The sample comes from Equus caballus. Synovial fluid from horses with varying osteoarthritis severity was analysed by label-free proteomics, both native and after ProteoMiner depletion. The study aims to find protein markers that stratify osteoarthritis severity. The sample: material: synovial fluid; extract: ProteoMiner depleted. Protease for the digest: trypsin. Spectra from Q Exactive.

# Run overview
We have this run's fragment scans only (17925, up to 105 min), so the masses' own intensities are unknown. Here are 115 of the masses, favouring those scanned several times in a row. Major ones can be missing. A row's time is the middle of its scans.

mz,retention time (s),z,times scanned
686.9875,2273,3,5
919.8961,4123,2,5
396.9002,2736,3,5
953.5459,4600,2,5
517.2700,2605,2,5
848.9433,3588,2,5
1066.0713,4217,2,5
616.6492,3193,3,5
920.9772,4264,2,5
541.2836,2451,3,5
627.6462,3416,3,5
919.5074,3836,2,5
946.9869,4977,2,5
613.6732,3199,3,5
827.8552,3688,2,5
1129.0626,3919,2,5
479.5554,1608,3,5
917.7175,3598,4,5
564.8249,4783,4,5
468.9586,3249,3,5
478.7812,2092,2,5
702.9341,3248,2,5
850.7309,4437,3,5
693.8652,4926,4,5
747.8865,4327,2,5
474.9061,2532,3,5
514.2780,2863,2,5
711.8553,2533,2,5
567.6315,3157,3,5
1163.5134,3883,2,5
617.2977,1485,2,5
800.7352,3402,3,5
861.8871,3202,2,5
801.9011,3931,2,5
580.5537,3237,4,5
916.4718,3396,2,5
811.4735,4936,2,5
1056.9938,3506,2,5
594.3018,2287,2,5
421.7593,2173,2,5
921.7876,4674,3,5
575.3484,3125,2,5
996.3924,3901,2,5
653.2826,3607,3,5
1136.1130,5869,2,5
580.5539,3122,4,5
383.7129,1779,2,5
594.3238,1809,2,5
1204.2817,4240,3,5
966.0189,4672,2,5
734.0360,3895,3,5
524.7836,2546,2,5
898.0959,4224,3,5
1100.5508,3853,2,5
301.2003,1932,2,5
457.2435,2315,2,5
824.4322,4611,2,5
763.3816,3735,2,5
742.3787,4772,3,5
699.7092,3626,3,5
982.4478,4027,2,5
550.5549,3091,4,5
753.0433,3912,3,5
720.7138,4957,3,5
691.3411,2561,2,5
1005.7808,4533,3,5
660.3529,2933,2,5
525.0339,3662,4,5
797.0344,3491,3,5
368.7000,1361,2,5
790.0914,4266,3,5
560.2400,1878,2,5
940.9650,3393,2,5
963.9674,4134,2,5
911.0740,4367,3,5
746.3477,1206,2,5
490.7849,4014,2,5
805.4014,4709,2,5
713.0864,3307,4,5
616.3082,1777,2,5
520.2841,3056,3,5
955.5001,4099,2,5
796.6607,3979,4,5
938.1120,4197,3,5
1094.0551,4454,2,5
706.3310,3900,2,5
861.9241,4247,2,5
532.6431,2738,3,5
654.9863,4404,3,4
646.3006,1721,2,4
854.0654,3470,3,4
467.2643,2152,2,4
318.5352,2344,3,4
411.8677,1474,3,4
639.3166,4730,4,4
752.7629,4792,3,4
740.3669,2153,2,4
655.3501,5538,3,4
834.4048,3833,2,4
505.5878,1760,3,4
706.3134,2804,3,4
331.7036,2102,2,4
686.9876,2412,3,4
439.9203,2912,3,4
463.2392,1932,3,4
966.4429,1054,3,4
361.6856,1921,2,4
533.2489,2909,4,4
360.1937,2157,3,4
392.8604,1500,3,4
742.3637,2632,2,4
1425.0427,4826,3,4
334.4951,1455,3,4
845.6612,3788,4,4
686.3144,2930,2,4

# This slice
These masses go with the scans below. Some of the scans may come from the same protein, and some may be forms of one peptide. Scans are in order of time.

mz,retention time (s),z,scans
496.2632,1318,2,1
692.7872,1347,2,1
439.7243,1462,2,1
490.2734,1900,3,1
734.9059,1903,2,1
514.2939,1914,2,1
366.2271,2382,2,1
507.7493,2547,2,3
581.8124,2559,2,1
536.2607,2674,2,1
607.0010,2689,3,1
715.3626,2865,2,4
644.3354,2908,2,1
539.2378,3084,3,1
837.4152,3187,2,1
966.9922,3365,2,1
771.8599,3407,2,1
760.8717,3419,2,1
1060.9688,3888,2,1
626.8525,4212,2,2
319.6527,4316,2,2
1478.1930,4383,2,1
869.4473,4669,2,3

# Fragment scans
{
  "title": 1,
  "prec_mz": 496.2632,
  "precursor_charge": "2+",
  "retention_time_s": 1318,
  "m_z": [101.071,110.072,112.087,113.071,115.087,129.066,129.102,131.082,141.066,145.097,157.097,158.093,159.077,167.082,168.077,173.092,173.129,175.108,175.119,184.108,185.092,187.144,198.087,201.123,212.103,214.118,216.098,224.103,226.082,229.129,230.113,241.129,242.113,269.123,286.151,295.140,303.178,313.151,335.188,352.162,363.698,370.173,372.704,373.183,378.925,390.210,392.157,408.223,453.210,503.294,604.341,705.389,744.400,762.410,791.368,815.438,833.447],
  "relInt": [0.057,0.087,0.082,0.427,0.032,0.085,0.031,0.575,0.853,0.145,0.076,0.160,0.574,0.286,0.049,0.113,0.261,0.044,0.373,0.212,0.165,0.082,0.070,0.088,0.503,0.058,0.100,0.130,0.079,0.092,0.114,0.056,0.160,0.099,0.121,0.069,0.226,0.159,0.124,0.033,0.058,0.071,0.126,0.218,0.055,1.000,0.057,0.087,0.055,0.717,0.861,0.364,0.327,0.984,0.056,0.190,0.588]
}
Peptide: GTAGTTISGAR
Reliability: 99%
Protein: Coagulation factor XII (F12, F7DGR1)
Peak assignments:
101.071  internal-AG-CO
112.087  imm. R-NH3
129.066  internal-AG
131.082  a2
141.066  b2-H2O
145.097  internal-TA-CO
158.093  y1-NH3
159.077  b2
173.092  internal-TA
173.129  internal-IS-CO
175.119  y1
198.087  internal-SGA-H2O
201.123  internal-IS
212.103  b3-H2O
216.098  internal-SGA
229.129  y2-NH3
230.113  b3
269.123  b4-H2O
286.151  y3-NH3
303.178  y3
370.173  b5-H2O
372.704  y8-H2O 2+
373.183  y4-NH3
390.210  y4
408.223  y9-H2O 2+
503.294  y5
604.341  y6
705.389  y7
744.400  y8-H2O
762.410  y8
815.438  y9-H2O
833.447  y9

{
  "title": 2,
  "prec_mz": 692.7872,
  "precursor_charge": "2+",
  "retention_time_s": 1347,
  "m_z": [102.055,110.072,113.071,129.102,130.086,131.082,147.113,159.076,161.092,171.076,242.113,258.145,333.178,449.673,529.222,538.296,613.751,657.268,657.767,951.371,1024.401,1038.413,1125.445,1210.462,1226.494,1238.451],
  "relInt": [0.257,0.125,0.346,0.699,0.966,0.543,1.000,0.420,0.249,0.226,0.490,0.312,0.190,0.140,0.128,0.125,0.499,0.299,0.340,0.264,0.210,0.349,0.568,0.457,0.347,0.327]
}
Peptide: ASTSSC[+57.0215]VYSSGEK, carrying a sodium ion in place of a proton (+21.982 Da) at an undetermined site
Reliability: 90%
Protein: Complement component 4 binding protein alpha (C4BPA, A0A3Q2HVB6)
Peak assignments:
129.102  y1-H2O
130.086  y1-NH3
131.082  a2
147.113  y1
159.076  b2
242.113  b3-H2O
529.222  y5
613.751  y11 2+
657.268  y12 2+
657.767  y12 2+ isotope
951.371  y8
1038.413  y9
1125.445  y10
1210.462  a12
1226.494  y11
1238.451  b12

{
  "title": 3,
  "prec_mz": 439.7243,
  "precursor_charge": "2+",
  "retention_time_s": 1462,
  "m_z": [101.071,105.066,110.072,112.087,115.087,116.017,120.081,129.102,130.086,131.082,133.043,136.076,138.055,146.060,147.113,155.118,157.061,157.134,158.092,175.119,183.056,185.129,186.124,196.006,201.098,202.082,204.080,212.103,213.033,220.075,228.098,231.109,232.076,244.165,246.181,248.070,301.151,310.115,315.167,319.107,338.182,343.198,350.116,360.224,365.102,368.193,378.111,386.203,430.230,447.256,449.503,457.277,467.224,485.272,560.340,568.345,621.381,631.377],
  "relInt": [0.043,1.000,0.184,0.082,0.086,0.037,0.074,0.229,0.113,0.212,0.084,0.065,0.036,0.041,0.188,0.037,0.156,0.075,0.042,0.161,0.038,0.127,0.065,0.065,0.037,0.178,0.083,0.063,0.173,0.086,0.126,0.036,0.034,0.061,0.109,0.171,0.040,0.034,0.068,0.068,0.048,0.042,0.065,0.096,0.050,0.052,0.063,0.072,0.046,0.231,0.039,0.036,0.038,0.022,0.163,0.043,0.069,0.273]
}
Peptide: SC[+57.0215]ALSNVK
Reliability: 99%
Protein: 10-formyltetrahydrofolate dehydrogenase (ALDH1L1, H9H007)
Peak assignments:
129.102  y1-H2O
130.086  y1-NH3
133.043  imm. C(cam)
147.113  y1
220.075  a2
246.181  y2
248.070  b2
301.151  internal-SNV
315.167  internal-LSN
319.107  b3
343.198  y3-NH3
360.224  y3
386.203  internal-ALSN
430.230  y4-NH3
447.256  y4
560.340  y5
631.377  y6

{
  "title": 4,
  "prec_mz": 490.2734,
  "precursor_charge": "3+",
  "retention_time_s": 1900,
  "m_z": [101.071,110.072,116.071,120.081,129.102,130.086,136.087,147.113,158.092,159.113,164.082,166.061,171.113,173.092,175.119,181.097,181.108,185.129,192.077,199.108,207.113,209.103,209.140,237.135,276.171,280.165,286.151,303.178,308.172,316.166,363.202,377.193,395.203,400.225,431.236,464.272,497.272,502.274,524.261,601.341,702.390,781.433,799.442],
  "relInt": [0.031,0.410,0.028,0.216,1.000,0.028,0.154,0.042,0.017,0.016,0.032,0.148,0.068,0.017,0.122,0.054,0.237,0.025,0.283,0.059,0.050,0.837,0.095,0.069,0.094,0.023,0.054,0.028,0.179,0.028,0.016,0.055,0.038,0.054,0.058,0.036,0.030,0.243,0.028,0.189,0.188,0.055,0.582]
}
Peptide: AHVSFKPTVAQQR
Reliability: 99%
Protein: Inter-alpha-trypsin inhibitor heavy chain 2 (ITIH2, F7DAF6)
Peak assignments:
101.071  imm. Q
110.072  imm. H
120.081  imm. F
158.092  y1-NH3
171.113  internal-VA
175.119  y1
181.097  internal-PT-H2O
181.108  a2
199.108  internal-PT
209.103  b2
209.140  internal-HV-CO
237.135  internal-HV
276.171  internal-FK
286.151  y2-NH3
303.178  y2
308.172  b3
363.202  internal-SFK
377.193  b4-H2O
395.203  b4
400.225  y7 2+
431.236  y3
464.272  y8 2+
497.272  internal-PTVAQ
502.274  y4
524.261  b5-H2O
601.341  y5
702.390  y6
781.433  y7-H2O
799.442  y7

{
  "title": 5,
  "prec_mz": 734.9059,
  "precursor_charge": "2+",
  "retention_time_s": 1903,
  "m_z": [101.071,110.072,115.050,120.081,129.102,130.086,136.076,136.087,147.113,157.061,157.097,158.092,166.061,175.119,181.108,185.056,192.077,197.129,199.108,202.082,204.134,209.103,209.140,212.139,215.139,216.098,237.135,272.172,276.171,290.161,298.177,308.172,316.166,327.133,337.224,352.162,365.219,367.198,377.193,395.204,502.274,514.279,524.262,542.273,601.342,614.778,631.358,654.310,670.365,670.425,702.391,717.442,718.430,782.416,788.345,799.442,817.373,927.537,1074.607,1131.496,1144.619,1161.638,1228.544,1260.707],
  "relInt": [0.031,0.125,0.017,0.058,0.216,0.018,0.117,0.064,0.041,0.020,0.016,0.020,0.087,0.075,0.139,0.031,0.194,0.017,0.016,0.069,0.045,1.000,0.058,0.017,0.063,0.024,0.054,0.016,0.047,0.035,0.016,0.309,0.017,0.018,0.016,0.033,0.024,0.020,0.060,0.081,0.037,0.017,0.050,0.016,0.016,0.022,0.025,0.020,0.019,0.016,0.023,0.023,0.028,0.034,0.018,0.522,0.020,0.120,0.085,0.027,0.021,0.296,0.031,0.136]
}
The same neutral mass as scan 4, in a different charge state and at about the same time. Recurring here: scan 4's b2, b3, b4, y1, y4, y5, y6 and y7.
Peptide: AHVSFKPTVAQQR
Reliability: 99%
Protein: Inter-alpha-trypsin inhibitor heavy chain 2 (ITIH2, F7DAF6)
Peak assignments:
101.071  imm. Q
110.072  imm. H
120.081  imm. F
158.092  y1-NH3
175.119  y1
181.108  a2
199.108  internal-PT
209.103  b2
209.140  internal-HV-CO
237.135  internal-HV
276.171  internal-FK
290.161  b3-H2O
298.177  internal-PTV
308.172  b3
377.193  b4-H2O
395.204  b4
502.274  y4
514.279  a5
524.262  b5-H2O
542.273  b5
601.342  y5
670.365  b6
702.391  y6
782.416  y7-NH3
799.442  y7
927.537  y8
1074.607  y9
1144.619  y10-NH3
1161.638  y10
1260.707  y11

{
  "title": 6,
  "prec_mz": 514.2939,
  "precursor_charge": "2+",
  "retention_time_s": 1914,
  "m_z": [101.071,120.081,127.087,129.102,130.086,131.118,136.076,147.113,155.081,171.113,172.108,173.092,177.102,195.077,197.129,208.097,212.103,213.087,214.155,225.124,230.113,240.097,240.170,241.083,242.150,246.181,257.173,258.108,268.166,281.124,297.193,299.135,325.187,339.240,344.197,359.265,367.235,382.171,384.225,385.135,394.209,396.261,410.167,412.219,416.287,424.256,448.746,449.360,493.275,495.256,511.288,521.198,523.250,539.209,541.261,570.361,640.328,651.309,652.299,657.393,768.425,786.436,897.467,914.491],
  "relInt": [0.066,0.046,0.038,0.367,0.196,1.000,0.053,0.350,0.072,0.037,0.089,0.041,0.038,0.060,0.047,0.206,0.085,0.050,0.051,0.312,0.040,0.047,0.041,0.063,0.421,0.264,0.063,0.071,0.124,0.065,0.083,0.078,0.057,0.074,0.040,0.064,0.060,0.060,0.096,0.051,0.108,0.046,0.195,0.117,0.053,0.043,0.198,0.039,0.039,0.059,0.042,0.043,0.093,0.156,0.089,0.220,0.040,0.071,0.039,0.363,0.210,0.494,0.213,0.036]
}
Peptide: LQESGPGLVK
Reliability: 99%
Protein: Ig-like domain-containing protein (H9GZQ3)
Peak assignments:
101.071  imm. Q
127.087  internal-GP-CO
129.102  y1-H2O
130.086  y1-NH3
147.113  y1
155.081  internal-GP
171.113  internal-GL
212.103  internal-GPG
214.155  a2
225.124  b2-NH3
230.113  internal-QE-CO
240.097  internal-QE-H2O
242.150  b2
246.181  y2
257.173  y5 2+
258.108  internal-QE
268.166  internal-PGL
299.135  internal-SGPG
325.187  internal-GPGL
359.265  y3
367.235  internal-PGLV
416.287  y4
448.746  y9-H2O 2+
570.361  y6
651.309  b7-H2O
652.299  b7-NH3
657.393  y7
768.425  y8-H2O
786.436  y8
897.467  y9-NH3
914.491  y9

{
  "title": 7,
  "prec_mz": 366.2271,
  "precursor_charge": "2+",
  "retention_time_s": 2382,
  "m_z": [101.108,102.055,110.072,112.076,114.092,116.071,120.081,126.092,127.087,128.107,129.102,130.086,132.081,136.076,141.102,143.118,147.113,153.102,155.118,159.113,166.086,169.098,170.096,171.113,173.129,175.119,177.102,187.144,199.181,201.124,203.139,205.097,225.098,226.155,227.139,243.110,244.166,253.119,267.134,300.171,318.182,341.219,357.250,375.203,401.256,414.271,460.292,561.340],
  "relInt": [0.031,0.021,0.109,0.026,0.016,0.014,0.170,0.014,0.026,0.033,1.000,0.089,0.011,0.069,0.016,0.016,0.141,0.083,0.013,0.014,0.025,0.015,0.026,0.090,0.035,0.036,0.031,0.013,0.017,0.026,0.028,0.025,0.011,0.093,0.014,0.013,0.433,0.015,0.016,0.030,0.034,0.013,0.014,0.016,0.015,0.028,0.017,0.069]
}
Peptide: LGFLGPK
Reliability: 75%
Runners-up: LGFGLPK - 15%
The peaks leave doubt about the order of one residue pair.
Protein: ALMS1 centrosome and basal body associated protein (ALMS1, F7C992), if the peptide is right
Peak assignments under the best match:
101.108  imm. K
120.081  imm. F
129.102  y1-H2O
130.086  y1-NH3
143.118  a2
147.113  y1
153.102  b2-H2O
171.113  b2
226.155  y2-H2O
227.139  y2-NH3
244.166  y2
300.171  b3-H2O
318.182  b3
375.203  internal-GFLG
414.271  y4
561.340  y5

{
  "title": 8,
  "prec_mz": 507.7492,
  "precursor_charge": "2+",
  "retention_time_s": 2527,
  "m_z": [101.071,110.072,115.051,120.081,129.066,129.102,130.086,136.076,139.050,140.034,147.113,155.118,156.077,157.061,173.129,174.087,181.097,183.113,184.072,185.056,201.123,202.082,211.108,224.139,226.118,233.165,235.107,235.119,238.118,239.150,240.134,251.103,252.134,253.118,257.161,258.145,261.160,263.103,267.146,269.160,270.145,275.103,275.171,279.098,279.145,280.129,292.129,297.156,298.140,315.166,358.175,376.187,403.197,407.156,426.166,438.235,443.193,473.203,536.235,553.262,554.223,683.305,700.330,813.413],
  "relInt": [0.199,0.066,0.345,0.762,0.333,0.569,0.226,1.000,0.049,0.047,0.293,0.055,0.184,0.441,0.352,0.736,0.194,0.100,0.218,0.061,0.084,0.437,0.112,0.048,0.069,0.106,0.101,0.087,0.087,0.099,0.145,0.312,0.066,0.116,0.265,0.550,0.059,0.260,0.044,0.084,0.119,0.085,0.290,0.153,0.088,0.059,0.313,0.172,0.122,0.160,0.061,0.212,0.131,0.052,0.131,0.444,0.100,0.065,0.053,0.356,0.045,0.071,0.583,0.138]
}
Peptide: NSLFDYQK
Reliability: 99%
Protein: Fibrinogen alpha chain (FGA, A0A3Q2HTG2)
Peak assignments:
101.071  imm. Q
120.081  imm. F
129.102  y1-H2O
130.086  y1-NH3
136.076  imm. Y
147.113  y1
173.129  internal-SL-CO
174.087  a2
183.113  internal-SL-H2O
184.072  b2-H2O
185.056  b2-NH3
201.123  internal-SL
202.082  b2
233.165  internal-LF-CO
235.107  internal-FD-CO
251.103  internal-DY-CO
257.161  y2-H2O
258.145  y2-NH3
261.160  internal-LF
263.103  internal-FD
275.171  y2
279.098  internal-DY
292.129  internal-YQ
297.156  b3-H2O
298.140  b3-NH3
315.166  b3
376.187  internal-LFD
407.156  internal-DYQ
426.166  internal-FDY
438.235  y3
536.235  y4-NH3
553.262  y4
554.223  internal-FDYQ
683.305  y5-NH3
700.330  y5
813.413  y6

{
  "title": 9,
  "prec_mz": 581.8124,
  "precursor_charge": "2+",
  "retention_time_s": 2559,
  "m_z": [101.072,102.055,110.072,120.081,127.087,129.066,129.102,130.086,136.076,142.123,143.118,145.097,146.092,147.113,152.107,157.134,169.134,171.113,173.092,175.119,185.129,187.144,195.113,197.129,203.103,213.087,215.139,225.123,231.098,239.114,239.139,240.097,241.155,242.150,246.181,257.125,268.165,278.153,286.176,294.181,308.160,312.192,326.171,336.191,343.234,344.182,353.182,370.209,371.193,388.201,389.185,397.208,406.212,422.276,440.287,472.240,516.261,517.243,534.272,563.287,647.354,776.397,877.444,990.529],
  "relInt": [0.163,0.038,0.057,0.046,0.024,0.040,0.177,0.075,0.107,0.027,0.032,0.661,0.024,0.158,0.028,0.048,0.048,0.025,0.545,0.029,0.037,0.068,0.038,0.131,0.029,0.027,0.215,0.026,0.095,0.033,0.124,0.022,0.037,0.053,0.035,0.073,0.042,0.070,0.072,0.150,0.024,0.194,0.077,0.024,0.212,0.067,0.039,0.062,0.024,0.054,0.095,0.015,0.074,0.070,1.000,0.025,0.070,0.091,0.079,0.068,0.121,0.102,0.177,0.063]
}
Peptide: TALTEIQQMK
Reliability: 99%
Protein: Fibrinogen alpha chain (FGA, A0A3Q2HTG2)
Peak assignments:
101.072  imm. Q
102.055  imm. E
129.102  y1-H2O
130.086  y1-NH3
145.097  a2
147.113  y1
173.092  b2
268.165  b3-H2O
278.153  y2
286.176  b3
326.171  internal-LTE-H2O
344.182  internal-LTE
353.182  internal-EIQ-H2O
370.209  internal-IQQ
371.193  internal-EIQ
388.201  y3-H2O
389.185  y3-NH3
406.212  y3
472.240  internal-TEIQ
516.261  b5
517.243  y4-NH3
534.272  y4
647.354  y5
776.397  y6
877.444  y7
990.529  y8

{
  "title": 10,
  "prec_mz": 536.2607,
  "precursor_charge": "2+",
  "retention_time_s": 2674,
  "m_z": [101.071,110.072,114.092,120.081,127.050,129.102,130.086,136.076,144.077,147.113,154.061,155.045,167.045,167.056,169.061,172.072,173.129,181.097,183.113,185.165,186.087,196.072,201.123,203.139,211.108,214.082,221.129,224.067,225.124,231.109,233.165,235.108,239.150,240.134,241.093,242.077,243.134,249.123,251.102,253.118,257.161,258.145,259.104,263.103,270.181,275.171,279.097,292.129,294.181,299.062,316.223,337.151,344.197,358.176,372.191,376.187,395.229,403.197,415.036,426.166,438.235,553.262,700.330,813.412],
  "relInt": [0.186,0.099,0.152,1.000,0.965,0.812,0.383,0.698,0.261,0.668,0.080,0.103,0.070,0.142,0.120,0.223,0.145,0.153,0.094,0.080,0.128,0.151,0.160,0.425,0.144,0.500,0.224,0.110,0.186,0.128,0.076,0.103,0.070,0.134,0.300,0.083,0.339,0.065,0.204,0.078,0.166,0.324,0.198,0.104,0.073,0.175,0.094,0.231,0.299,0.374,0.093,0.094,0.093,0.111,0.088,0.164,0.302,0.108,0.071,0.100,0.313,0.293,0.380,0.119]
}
Relative to scan 8, this peptide measures about 57.02 Da heavier. Shared peaks include that scan's y1, y2, y3, y4, y5 and y6. Shifted by that mass: that scan's b2 to 259.104, b3 to 372.191.
Peptide: [+57.0215]-NSLFDYQK
Reliability: 85%
Protein: Fibrinogen alpha chain (FGA, A0A3Q2HTG2)
Peak assignments:
101.071  imm. Q
120.081  imm. F
129.102  y1-H2O
130.086  y1-NH3
136.076  imm. Y
144.077  a1
147.113  y1
172.072  b1
231.109  a2
241.093  b2-H2O
242.077  b2-NH3
257.161  y2-H2O
258.145  y2-NH3
259.104  b2
275.171  y2
372.191  b3
376.187  internal-LFD
426.166  internal-FDY
438.235  y3
553.262  y4
700.330  y5
813.412  y6

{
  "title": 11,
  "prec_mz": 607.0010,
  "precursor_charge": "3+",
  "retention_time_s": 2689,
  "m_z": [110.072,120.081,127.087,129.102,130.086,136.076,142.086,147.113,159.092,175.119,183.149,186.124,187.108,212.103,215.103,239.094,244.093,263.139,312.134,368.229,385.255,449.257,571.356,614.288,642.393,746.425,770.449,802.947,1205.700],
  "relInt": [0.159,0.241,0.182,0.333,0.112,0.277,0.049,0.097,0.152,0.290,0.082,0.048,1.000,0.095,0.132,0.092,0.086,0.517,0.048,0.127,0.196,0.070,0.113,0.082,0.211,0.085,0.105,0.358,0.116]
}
Peptide: DVNERPPQLQASVPLR
Reliability: 90%
Protein: Chondroitin sulfate proteoglycan 4 (CSPG4, F6T201)
Peak assignments:
175.119  y1
187.108  a2
215.103  b2
244.093  internal-NE
368.229  y3-NH3
385.255  y3
571.356  y5
614.288  b5
642.393  y6
770.449  y7
802.947  y14 2+
1205.700  y11

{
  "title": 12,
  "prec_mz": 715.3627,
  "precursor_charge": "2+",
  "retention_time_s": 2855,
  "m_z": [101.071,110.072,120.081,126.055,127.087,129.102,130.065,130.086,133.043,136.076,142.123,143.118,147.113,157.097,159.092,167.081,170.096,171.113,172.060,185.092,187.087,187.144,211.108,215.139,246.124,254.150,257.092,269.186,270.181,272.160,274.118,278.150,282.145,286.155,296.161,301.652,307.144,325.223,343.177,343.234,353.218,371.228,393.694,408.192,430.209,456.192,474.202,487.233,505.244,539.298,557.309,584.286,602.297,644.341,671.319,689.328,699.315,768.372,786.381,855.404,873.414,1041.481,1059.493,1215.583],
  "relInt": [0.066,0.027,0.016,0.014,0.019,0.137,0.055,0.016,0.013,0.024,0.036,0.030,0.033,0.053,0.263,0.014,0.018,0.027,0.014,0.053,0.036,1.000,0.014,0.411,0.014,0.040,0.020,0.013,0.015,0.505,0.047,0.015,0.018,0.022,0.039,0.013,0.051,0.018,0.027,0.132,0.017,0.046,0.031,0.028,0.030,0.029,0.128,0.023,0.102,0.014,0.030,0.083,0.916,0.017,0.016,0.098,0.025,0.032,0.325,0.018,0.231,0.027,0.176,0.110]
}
Peptide: TIGVWSPSPPTC[+57.0215]K
Reliability: 99%
Protein: Complement component 4 binding protein alpha (C4BPA, A0A3Q2HVB6)
Peak assignments:
129.102  y1-H2O
130.086  y1-NH3
133.043  imm. C(cam)
143.118  internal-IG-CO
147.113  y1
157.097  internal-GV
159.092  imm. W
167.081  internal-SP-H2O
171.113  internal-IG
185.092  internal-SP
187.144  a2
215.139  b2
246.124  internal-WS-CO
254.150  b3-H2O
270.181  internal-IGV
272.160  b3
274.118  internal-WS
278.150  internal-PPT-H2O
282.145  internal-PSP
286.155  internal-VW
296.161  internal-PPT
307.144  y2
343.177  internal-GVW
343.234  a4
353.218  b4-H2O
371.228  b4
393.694  y7 2+
408.192  y3
430.209  internal-GVWS
456.192  internal-PPTC[+57.0215]
487.233  y4-H2O
505.244  y4
539.298  b5-H2O
557.309  b5
584.286  y5-H2O
602.297  y5
644.341  b6
671.319  y6-H2O
689.328  y6
768.372  y7-H2O
786.381  y7
855.404  y8-H2O
873.414  y8
1041.481  y9-H2O
1059.493  y9
1215.583  y11

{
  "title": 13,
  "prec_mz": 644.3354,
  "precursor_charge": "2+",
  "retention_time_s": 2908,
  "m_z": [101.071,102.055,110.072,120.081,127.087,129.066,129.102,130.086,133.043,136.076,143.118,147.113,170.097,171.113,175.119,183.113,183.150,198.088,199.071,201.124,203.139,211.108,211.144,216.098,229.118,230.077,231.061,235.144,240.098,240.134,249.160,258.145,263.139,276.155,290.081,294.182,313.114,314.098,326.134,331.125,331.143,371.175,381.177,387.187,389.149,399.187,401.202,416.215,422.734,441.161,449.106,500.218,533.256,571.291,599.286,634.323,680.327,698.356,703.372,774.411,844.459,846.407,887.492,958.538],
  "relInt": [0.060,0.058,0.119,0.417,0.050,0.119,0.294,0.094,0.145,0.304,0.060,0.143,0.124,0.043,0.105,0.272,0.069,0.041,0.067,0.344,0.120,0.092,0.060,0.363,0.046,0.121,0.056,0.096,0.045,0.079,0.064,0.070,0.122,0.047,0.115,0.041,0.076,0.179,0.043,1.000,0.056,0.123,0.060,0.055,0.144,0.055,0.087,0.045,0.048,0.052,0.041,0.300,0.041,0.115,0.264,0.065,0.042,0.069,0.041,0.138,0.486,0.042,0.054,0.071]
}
Peptide: TNDIPLC[+57.0215]EVVK
Reliability: 99%
Protein: Complement factor H (CFH, F7E3H8)
Peak assignments:
102.055  imm. E
129.102  y1-H2O
130.086  y1-NH3
133.043  imm. C(cam)
147.113  y1
198.088  b2-H2O
199.071  b2-NH3
216.098  b2
313.114  b3-H2O
314.098  b3-NH3
331.125  b3
371.175  internal-PLC[+57.0215]
389.149  internal-C[+57.0215]EV
422.734  y7 2+
500.218  internal-PLC[+57.0215]E
599.286  internal-PLC[+57.0215]EV
634.323  y5
698.356  internal-PLC[+57.0215]EVV
844.459  y7

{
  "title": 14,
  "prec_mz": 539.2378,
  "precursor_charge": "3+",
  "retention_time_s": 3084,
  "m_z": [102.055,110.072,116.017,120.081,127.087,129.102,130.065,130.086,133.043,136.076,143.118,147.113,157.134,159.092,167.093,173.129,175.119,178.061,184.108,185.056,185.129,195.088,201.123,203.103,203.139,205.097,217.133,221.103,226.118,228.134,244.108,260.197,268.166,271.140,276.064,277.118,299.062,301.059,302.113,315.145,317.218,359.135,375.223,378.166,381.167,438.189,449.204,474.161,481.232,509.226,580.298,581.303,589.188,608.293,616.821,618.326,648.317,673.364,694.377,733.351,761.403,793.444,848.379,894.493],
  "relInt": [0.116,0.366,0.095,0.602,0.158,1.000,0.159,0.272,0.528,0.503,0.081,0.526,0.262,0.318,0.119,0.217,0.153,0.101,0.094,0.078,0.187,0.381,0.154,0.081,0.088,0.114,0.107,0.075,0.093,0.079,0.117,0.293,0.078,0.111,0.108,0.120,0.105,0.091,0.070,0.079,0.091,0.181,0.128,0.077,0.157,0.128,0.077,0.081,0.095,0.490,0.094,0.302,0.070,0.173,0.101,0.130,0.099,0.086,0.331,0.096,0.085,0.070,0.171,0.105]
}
Peptide: GHWGAVC[+57.0215]DDGWDIK
Reliability: 99%
Protein: CD5 molecule like (CD5L, A0A9L0TP99)
Peak assignments:
110.072  imm. H
129.102  y1-H2O
130.086  y1-NH3
133.043  imm. C(cam)
147.113  y1
159.092  imm. W
167.093  a2
195.088  b2
228.134  internal-GAV
260.197  y2
315.145  internal-WGA
359.135  internal-DGW
375.223  y3
381.167  b3
438.189  b4
474.161  internal-DDGW
481.232  a5
509.226  b5
580.298  a6
608.293  b6
618.326  y5
733.351  y6
848.379  y7

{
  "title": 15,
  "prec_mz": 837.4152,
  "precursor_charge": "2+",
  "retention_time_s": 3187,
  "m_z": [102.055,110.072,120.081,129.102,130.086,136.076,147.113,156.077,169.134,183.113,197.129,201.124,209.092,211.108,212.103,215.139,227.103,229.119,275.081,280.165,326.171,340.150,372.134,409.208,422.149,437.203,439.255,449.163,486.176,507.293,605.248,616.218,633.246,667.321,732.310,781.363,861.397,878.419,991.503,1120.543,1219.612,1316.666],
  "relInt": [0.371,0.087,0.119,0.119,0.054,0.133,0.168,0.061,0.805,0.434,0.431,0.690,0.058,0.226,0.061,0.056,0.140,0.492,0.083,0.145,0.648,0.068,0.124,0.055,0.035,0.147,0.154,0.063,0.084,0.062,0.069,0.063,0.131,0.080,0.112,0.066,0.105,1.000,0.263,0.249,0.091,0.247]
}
Peptide: EVEPVELPNC[+57.0215]NFVK
Reliability: 99%
Protein: Paraoxonase (PON1, A0A9L0T0M3)
Peak assignments:
102.055  a1
120.081  imm. F
129.102  y1-H2O
130.086  y1-NH3
147.113  y1
169.134  internal-PV-CO
197.129  internal-PV
201.124  a2
209.092  internal-EP-H2O
211.108  b2-H2O
212.103  internal-PN
227.103  internal-EP
229.119  b2
275.081  internal-NC[+57.0215]
326.171  internal-VEP
340.150  b3-H2O
372.134  internal-PNC[+57.0215]
422.149  internal-C[+57.0215]NF
437.203  b4-H2O
439.255  internal-PVEL
486.176  internal-PNC[+57.0215]N
507.293  y4
633.246  internal-PNC[+57.0215]NF
667.321  y5
732.310  internal-PNC[+57.0215]NFV
781.363  y6
861.397  y7-NH3
878.419  y7
991.503  y8
1120.543  y9
1219.612  y10
1316.666  y11

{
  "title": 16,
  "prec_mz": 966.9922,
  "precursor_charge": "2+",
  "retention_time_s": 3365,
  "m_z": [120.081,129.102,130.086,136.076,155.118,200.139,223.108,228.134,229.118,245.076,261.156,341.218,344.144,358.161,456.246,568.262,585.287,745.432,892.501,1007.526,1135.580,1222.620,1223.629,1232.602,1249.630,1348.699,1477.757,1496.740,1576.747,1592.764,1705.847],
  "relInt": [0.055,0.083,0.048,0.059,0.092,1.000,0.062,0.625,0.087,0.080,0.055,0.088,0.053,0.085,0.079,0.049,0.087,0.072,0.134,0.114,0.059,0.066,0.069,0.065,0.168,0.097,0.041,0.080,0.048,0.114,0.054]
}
Peptide: [+57.0215]-GLIDEVNQDFTNRINK
Reliability: 70%
Protein: Fibrinogen alpha chain (FGA, A0A3Q2HTG2), if the peptide is right
Peak assignments:
120.081  imm. F
129.102  y1-H2O
130.086  y1-NH3
200.139  a2
228.134  b2
229.118  internal-ID
245.076  internal-DE
261.156  y2
341.218  b3
344.144  internal-DEV
358.161  internal-IDE
456.246  b4
585.287  b5
745.432  y6
892.501  y7
1007.526  y8
1135.580  y9
1232.602  y10-NH3
1249.630  y10
1348.699  y11
1592.764  y13
1705.847  y14

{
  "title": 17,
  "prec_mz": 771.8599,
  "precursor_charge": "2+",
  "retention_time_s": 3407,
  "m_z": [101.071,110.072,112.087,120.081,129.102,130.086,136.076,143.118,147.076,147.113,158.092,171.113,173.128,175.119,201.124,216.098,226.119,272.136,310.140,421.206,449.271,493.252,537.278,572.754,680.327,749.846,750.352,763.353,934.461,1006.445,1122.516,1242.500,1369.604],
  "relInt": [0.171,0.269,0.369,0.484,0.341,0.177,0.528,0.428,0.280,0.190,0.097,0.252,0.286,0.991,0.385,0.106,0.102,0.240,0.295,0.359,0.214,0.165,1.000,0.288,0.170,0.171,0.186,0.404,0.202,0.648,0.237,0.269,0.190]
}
Peptide: no peptide assigned

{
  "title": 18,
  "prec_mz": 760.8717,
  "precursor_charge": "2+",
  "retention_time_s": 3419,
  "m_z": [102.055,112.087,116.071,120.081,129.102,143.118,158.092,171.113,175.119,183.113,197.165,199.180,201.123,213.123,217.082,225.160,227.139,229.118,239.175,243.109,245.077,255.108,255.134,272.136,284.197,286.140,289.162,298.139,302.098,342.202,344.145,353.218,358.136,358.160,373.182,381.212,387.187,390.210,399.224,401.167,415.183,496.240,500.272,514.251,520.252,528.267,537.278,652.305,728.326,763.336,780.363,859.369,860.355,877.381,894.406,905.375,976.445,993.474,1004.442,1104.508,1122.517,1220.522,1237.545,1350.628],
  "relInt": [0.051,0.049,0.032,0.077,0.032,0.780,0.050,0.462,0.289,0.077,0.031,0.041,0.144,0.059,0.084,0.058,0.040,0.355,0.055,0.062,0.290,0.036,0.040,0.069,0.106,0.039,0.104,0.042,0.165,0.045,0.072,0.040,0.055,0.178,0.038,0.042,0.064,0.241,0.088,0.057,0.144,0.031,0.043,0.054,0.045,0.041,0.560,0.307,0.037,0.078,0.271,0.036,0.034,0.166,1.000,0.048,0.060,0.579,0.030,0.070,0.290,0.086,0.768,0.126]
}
Peptide: GLIDEVNQDFTNR
Reliability: 99%
Protein: Fibrinogen alpha chain (FGA, A0A3Q2HTG2)
Peak assignments:
102.055  imm. E
112.087  imm. R-NH3
120.081  imm. F
143.118  a2
158.092  y1-NH3
171.113  b2
175.119  y1
201.123  internal-ID-CO
217.082  internal-DE-CO
229.118  internal-ID
243.109  internal-NQ
245.077  internal-DE
272.136  y2-NH3
284.197  b3
289.162  y2
342.202  internal-LID
344.145  internal-DEV
358.136  internal-NQD
358.160  internal-IDE
373.182  y3-NH3
381.212  b4-H2O
390.210  y3
399.224  b4
500.272  a5
520.252  y4-NH3
528.267  b5
537.278  y4
652.305  y5
763.336  y6-NH3
780.363  y6
877.381  y7-NH3
894.406  y7
976.445  y8-NH3
993.474  y8
1104.508  y9-H2O
1122.517  y9
1220.522  y10-NH3
1237.545  y10
1350.628  y11

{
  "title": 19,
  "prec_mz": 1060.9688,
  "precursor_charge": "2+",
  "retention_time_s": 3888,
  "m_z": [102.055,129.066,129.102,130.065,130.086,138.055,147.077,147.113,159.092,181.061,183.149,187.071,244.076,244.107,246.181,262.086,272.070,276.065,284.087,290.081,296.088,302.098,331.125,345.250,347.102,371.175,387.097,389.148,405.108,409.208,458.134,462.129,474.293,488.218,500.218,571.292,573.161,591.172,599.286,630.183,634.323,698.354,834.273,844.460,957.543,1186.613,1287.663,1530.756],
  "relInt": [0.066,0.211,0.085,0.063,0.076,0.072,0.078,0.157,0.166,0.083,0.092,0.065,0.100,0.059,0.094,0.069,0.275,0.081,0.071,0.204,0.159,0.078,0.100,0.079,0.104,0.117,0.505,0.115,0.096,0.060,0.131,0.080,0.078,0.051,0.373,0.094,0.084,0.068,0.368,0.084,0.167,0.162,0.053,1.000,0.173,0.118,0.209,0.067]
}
Relative to scan 13, this peptide measures about 833.27 Da heavier. The peaks in common include scan 13's y1, y5 and y7.
Peptide: EC[+57.0215]DADGWTNDIPLC[+57.0215]EVVK
Reliability: 99%
Protein: Complement factor H (CFH, F7E3H8)
Peak assignments:
102.055  a1
129.102  y1-H2O
130.086  y1-NH3
147.113  y1
159.092  imm. W
187.071  internal-DA
244.107  internal-GW
246.181  y2
262.086  a2
272.070  b2-H2O
276.065  internal-C[+57.0215]D
290.081  b2
302.098  internal-DAD
331.125  internal-TND
345.250  y3
347.102  internal-C[+57.0215]DA
371.175  internal-PLC[+57.0215]
387.097  b3-H2O
389.148  internal-C[+57.0215]EV
405.108  b3
458.134  b4-H2O
462.129  internal-C[+57.0215]DAD
474.293  y4
488.218  internal-C[+57.0215]EVV
500.218  internal-PLC[+57.0215]E
573.161  b5-H2O
591.172  b5
599.286  internal-PLC[+57.0215]EV
630.183  b6-H2O
634.323  y5
698.354  internal-PLC[+57.0215]EVV
834.273  b7
844.460  y7
957.543  y8
1186.613  y10
1287.663  y11
1530.756  y13

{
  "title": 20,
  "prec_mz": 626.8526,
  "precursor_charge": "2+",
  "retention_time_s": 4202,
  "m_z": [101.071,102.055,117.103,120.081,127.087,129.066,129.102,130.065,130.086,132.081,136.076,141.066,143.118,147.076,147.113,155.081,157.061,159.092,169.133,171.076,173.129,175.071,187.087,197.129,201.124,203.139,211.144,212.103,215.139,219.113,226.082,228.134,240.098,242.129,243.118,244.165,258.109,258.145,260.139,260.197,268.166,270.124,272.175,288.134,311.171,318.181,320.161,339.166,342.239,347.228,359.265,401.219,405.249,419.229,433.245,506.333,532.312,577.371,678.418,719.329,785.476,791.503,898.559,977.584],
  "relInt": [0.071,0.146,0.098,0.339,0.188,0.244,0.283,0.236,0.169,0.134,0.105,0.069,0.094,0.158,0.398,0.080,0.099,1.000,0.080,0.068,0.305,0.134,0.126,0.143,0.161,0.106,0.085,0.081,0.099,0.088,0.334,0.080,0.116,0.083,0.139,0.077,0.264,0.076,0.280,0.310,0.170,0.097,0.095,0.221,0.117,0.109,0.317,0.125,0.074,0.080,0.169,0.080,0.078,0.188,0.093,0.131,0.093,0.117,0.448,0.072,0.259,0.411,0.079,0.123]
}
Peptide: SSTWLTAFVLK
Reliability: 99%
Protein: C4a anaphylatoxin (LOC100059239, A0A9L0R7H5)
Peak assignments:
120.081  imm. F
129.102  y1-H2O
130.086  y1-NH3
147.076  a2
147.113  y1
157.061  b2-H2O
159.092  imm. W
175.071  b2
258.109  b3-H2O
260.197  y2
318.181  internal-AFV
320.161  internal-TAF
342.239  y3-NH3
359.265  y3
401.219  internal-TWL
419.229  internal-TAFV
433.245  internal-LTAF
506.333  y4
577.371  y5
678.418  y6
791.503  y7
977.584  y8

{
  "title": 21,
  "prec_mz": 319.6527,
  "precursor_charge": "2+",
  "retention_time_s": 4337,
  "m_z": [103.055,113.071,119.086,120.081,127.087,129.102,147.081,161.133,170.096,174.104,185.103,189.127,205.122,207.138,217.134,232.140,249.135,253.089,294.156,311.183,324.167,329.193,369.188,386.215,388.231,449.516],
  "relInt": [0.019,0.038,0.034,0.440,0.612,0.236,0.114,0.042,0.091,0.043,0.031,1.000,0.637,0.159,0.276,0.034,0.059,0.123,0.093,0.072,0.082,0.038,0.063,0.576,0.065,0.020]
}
Peptide: not identified

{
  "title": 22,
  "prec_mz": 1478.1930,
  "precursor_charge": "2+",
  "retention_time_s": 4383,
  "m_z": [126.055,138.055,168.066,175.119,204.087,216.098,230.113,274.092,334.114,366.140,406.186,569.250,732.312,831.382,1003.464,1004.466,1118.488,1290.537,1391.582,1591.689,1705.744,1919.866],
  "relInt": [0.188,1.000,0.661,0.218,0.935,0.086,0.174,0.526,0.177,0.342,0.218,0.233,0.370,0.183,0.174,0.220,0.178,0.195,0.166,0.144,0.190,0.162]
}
Peptide: DTSKDQFSLQLSSVTAEDTAVYYC[+57.0215]AR
Reliability: 90%
Protein: Ig-like domain-containing protein (H9GZQ3)
Peak assignments:
175.119  y1
406.186  y3
569.250  y4
732.312  y5
831.382  y6
1003.464  y8
1004.466  b9-H2O
1118.488  y9

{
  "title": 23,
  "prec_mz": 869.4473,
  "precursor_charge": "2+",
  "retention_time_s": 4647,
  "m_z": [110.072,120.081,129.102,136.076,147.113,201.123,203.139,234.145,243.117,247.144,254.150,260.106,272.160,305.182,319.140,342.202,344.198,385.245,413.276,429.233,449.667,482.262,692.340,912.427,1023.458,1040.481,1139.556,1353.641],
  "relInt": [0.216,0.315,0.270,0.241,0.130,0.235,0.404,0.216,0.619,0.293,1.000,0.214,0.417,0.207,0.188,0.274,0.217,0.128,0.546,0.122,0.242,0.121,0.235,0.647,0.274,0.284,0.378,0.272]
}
Peptide: ASLLDVVQGYMQQASK
Reliability: 99%
Protein: Apolipoprotein C-III (APOC3, P0DN28)
Peak assignments:
129.102  y1-H2O
136.076  imm. Y
147.113  y1
201.123  internal-SL
234.145  y2
254.150  b3-H2O
260.106  internal-MQ
272.160  b3
305.182  y3
342.202  internal-LLD
385.245  b4
429.233  internal-SLLD
482.262  b5-H2O
692.340  y6
912.427  y8
1023.458  y9-NH3
1040.481  y9
1139.556  y10
1353.641  y12

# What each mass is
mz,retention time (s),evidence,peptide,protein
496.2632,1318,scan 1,GTAGTTISGAR,F12
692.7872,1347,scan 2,ASTSSC[+57.0215]VYSSGEK + a sodium ion in place of a proton (+21.982 Da) (site open),C4BPA
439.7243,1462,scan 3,SC[+57.0215]ALSNVK,ALDH1L1
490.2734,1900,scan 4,AHVSFKPTVAQQR,ITIH2
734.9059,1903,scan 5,AHVSFKPTVAQQR,ITIH2
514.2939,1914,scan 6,LQESGPGLVK,Ig-like domain-containing protein (H9GZQ3)
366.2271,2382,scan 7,LGFLGPK (uncertain),"ALMS1, if the peptide is right"
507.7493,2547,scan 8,NSLFDYQK,FGA
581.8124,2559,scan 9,TALTEIQQMK,FGA
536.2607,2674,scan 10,[+57.0215]-NSLFDYQK,FGA
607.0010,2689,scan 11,DVNERPPQLQASVPLR,CSPG4
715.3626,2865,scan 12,TIGVWSPSPPTC[+57.0215]K,C4BPA
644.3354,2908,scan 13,TNDIPLC[+57.0215]EVVK,CFH
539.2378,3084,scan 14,GHWGAVC[+57.0215]DDGWDIK,CD5L
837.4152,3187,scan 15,EVEPVELPNC[+57.0215]NFVK,PON1
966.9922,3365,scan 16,[+57.0215]-GLIDEVNQDFTNRINK (uncertain),"FGA, if the peptide is right"
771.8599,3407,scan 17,unknown,-
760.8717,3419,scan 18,GLIDEVNQDFTNR,FGA
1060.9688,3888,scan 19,EC[+57.0215]DADGWTNDIPLC[+57.0215]EVVK,CFH
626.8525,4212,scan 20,SSTWLTAFVLK,C4a anaphylatoxin (A0A9L0R7H5)
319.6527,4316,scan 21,unknown,-
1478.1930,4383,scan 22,DTSKDQFSLQLSSVTAEDTAVYYC[+57.0215]AR,Ig-like domain-containing protein (H9GZQ3)
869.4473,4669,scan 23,ASLLDVVQGYMQQASK,APOC3

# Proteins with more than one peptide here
- Scans 2 and 12: 2 peptides of Complement component 4 binding protein alpha (C4BPA, A0A3Q2HVB6). These scans cover residues 341-353 and 502-514 of its 714 residues.
- Scans 6 and 22: 2 peptides of Ig-like domain-containing protein (H9GZQ3). These scans cover residues 4-13 and 74-99 of its 105 residues.
- Scans 8, 9, 10 and 18: 3 peptides of Fibrinogen alpha chain (FGA, A0A3Q2HTG2). These scans cover residues 69-81, 87-94 and 246-255 of its 733 residues. Scan 16 may belong here too.
- Scans 13 and 19: 2 peptides of Complement factor H (CFH, F7E3H8). These scans cover residues 136-153 of its 1192 residues.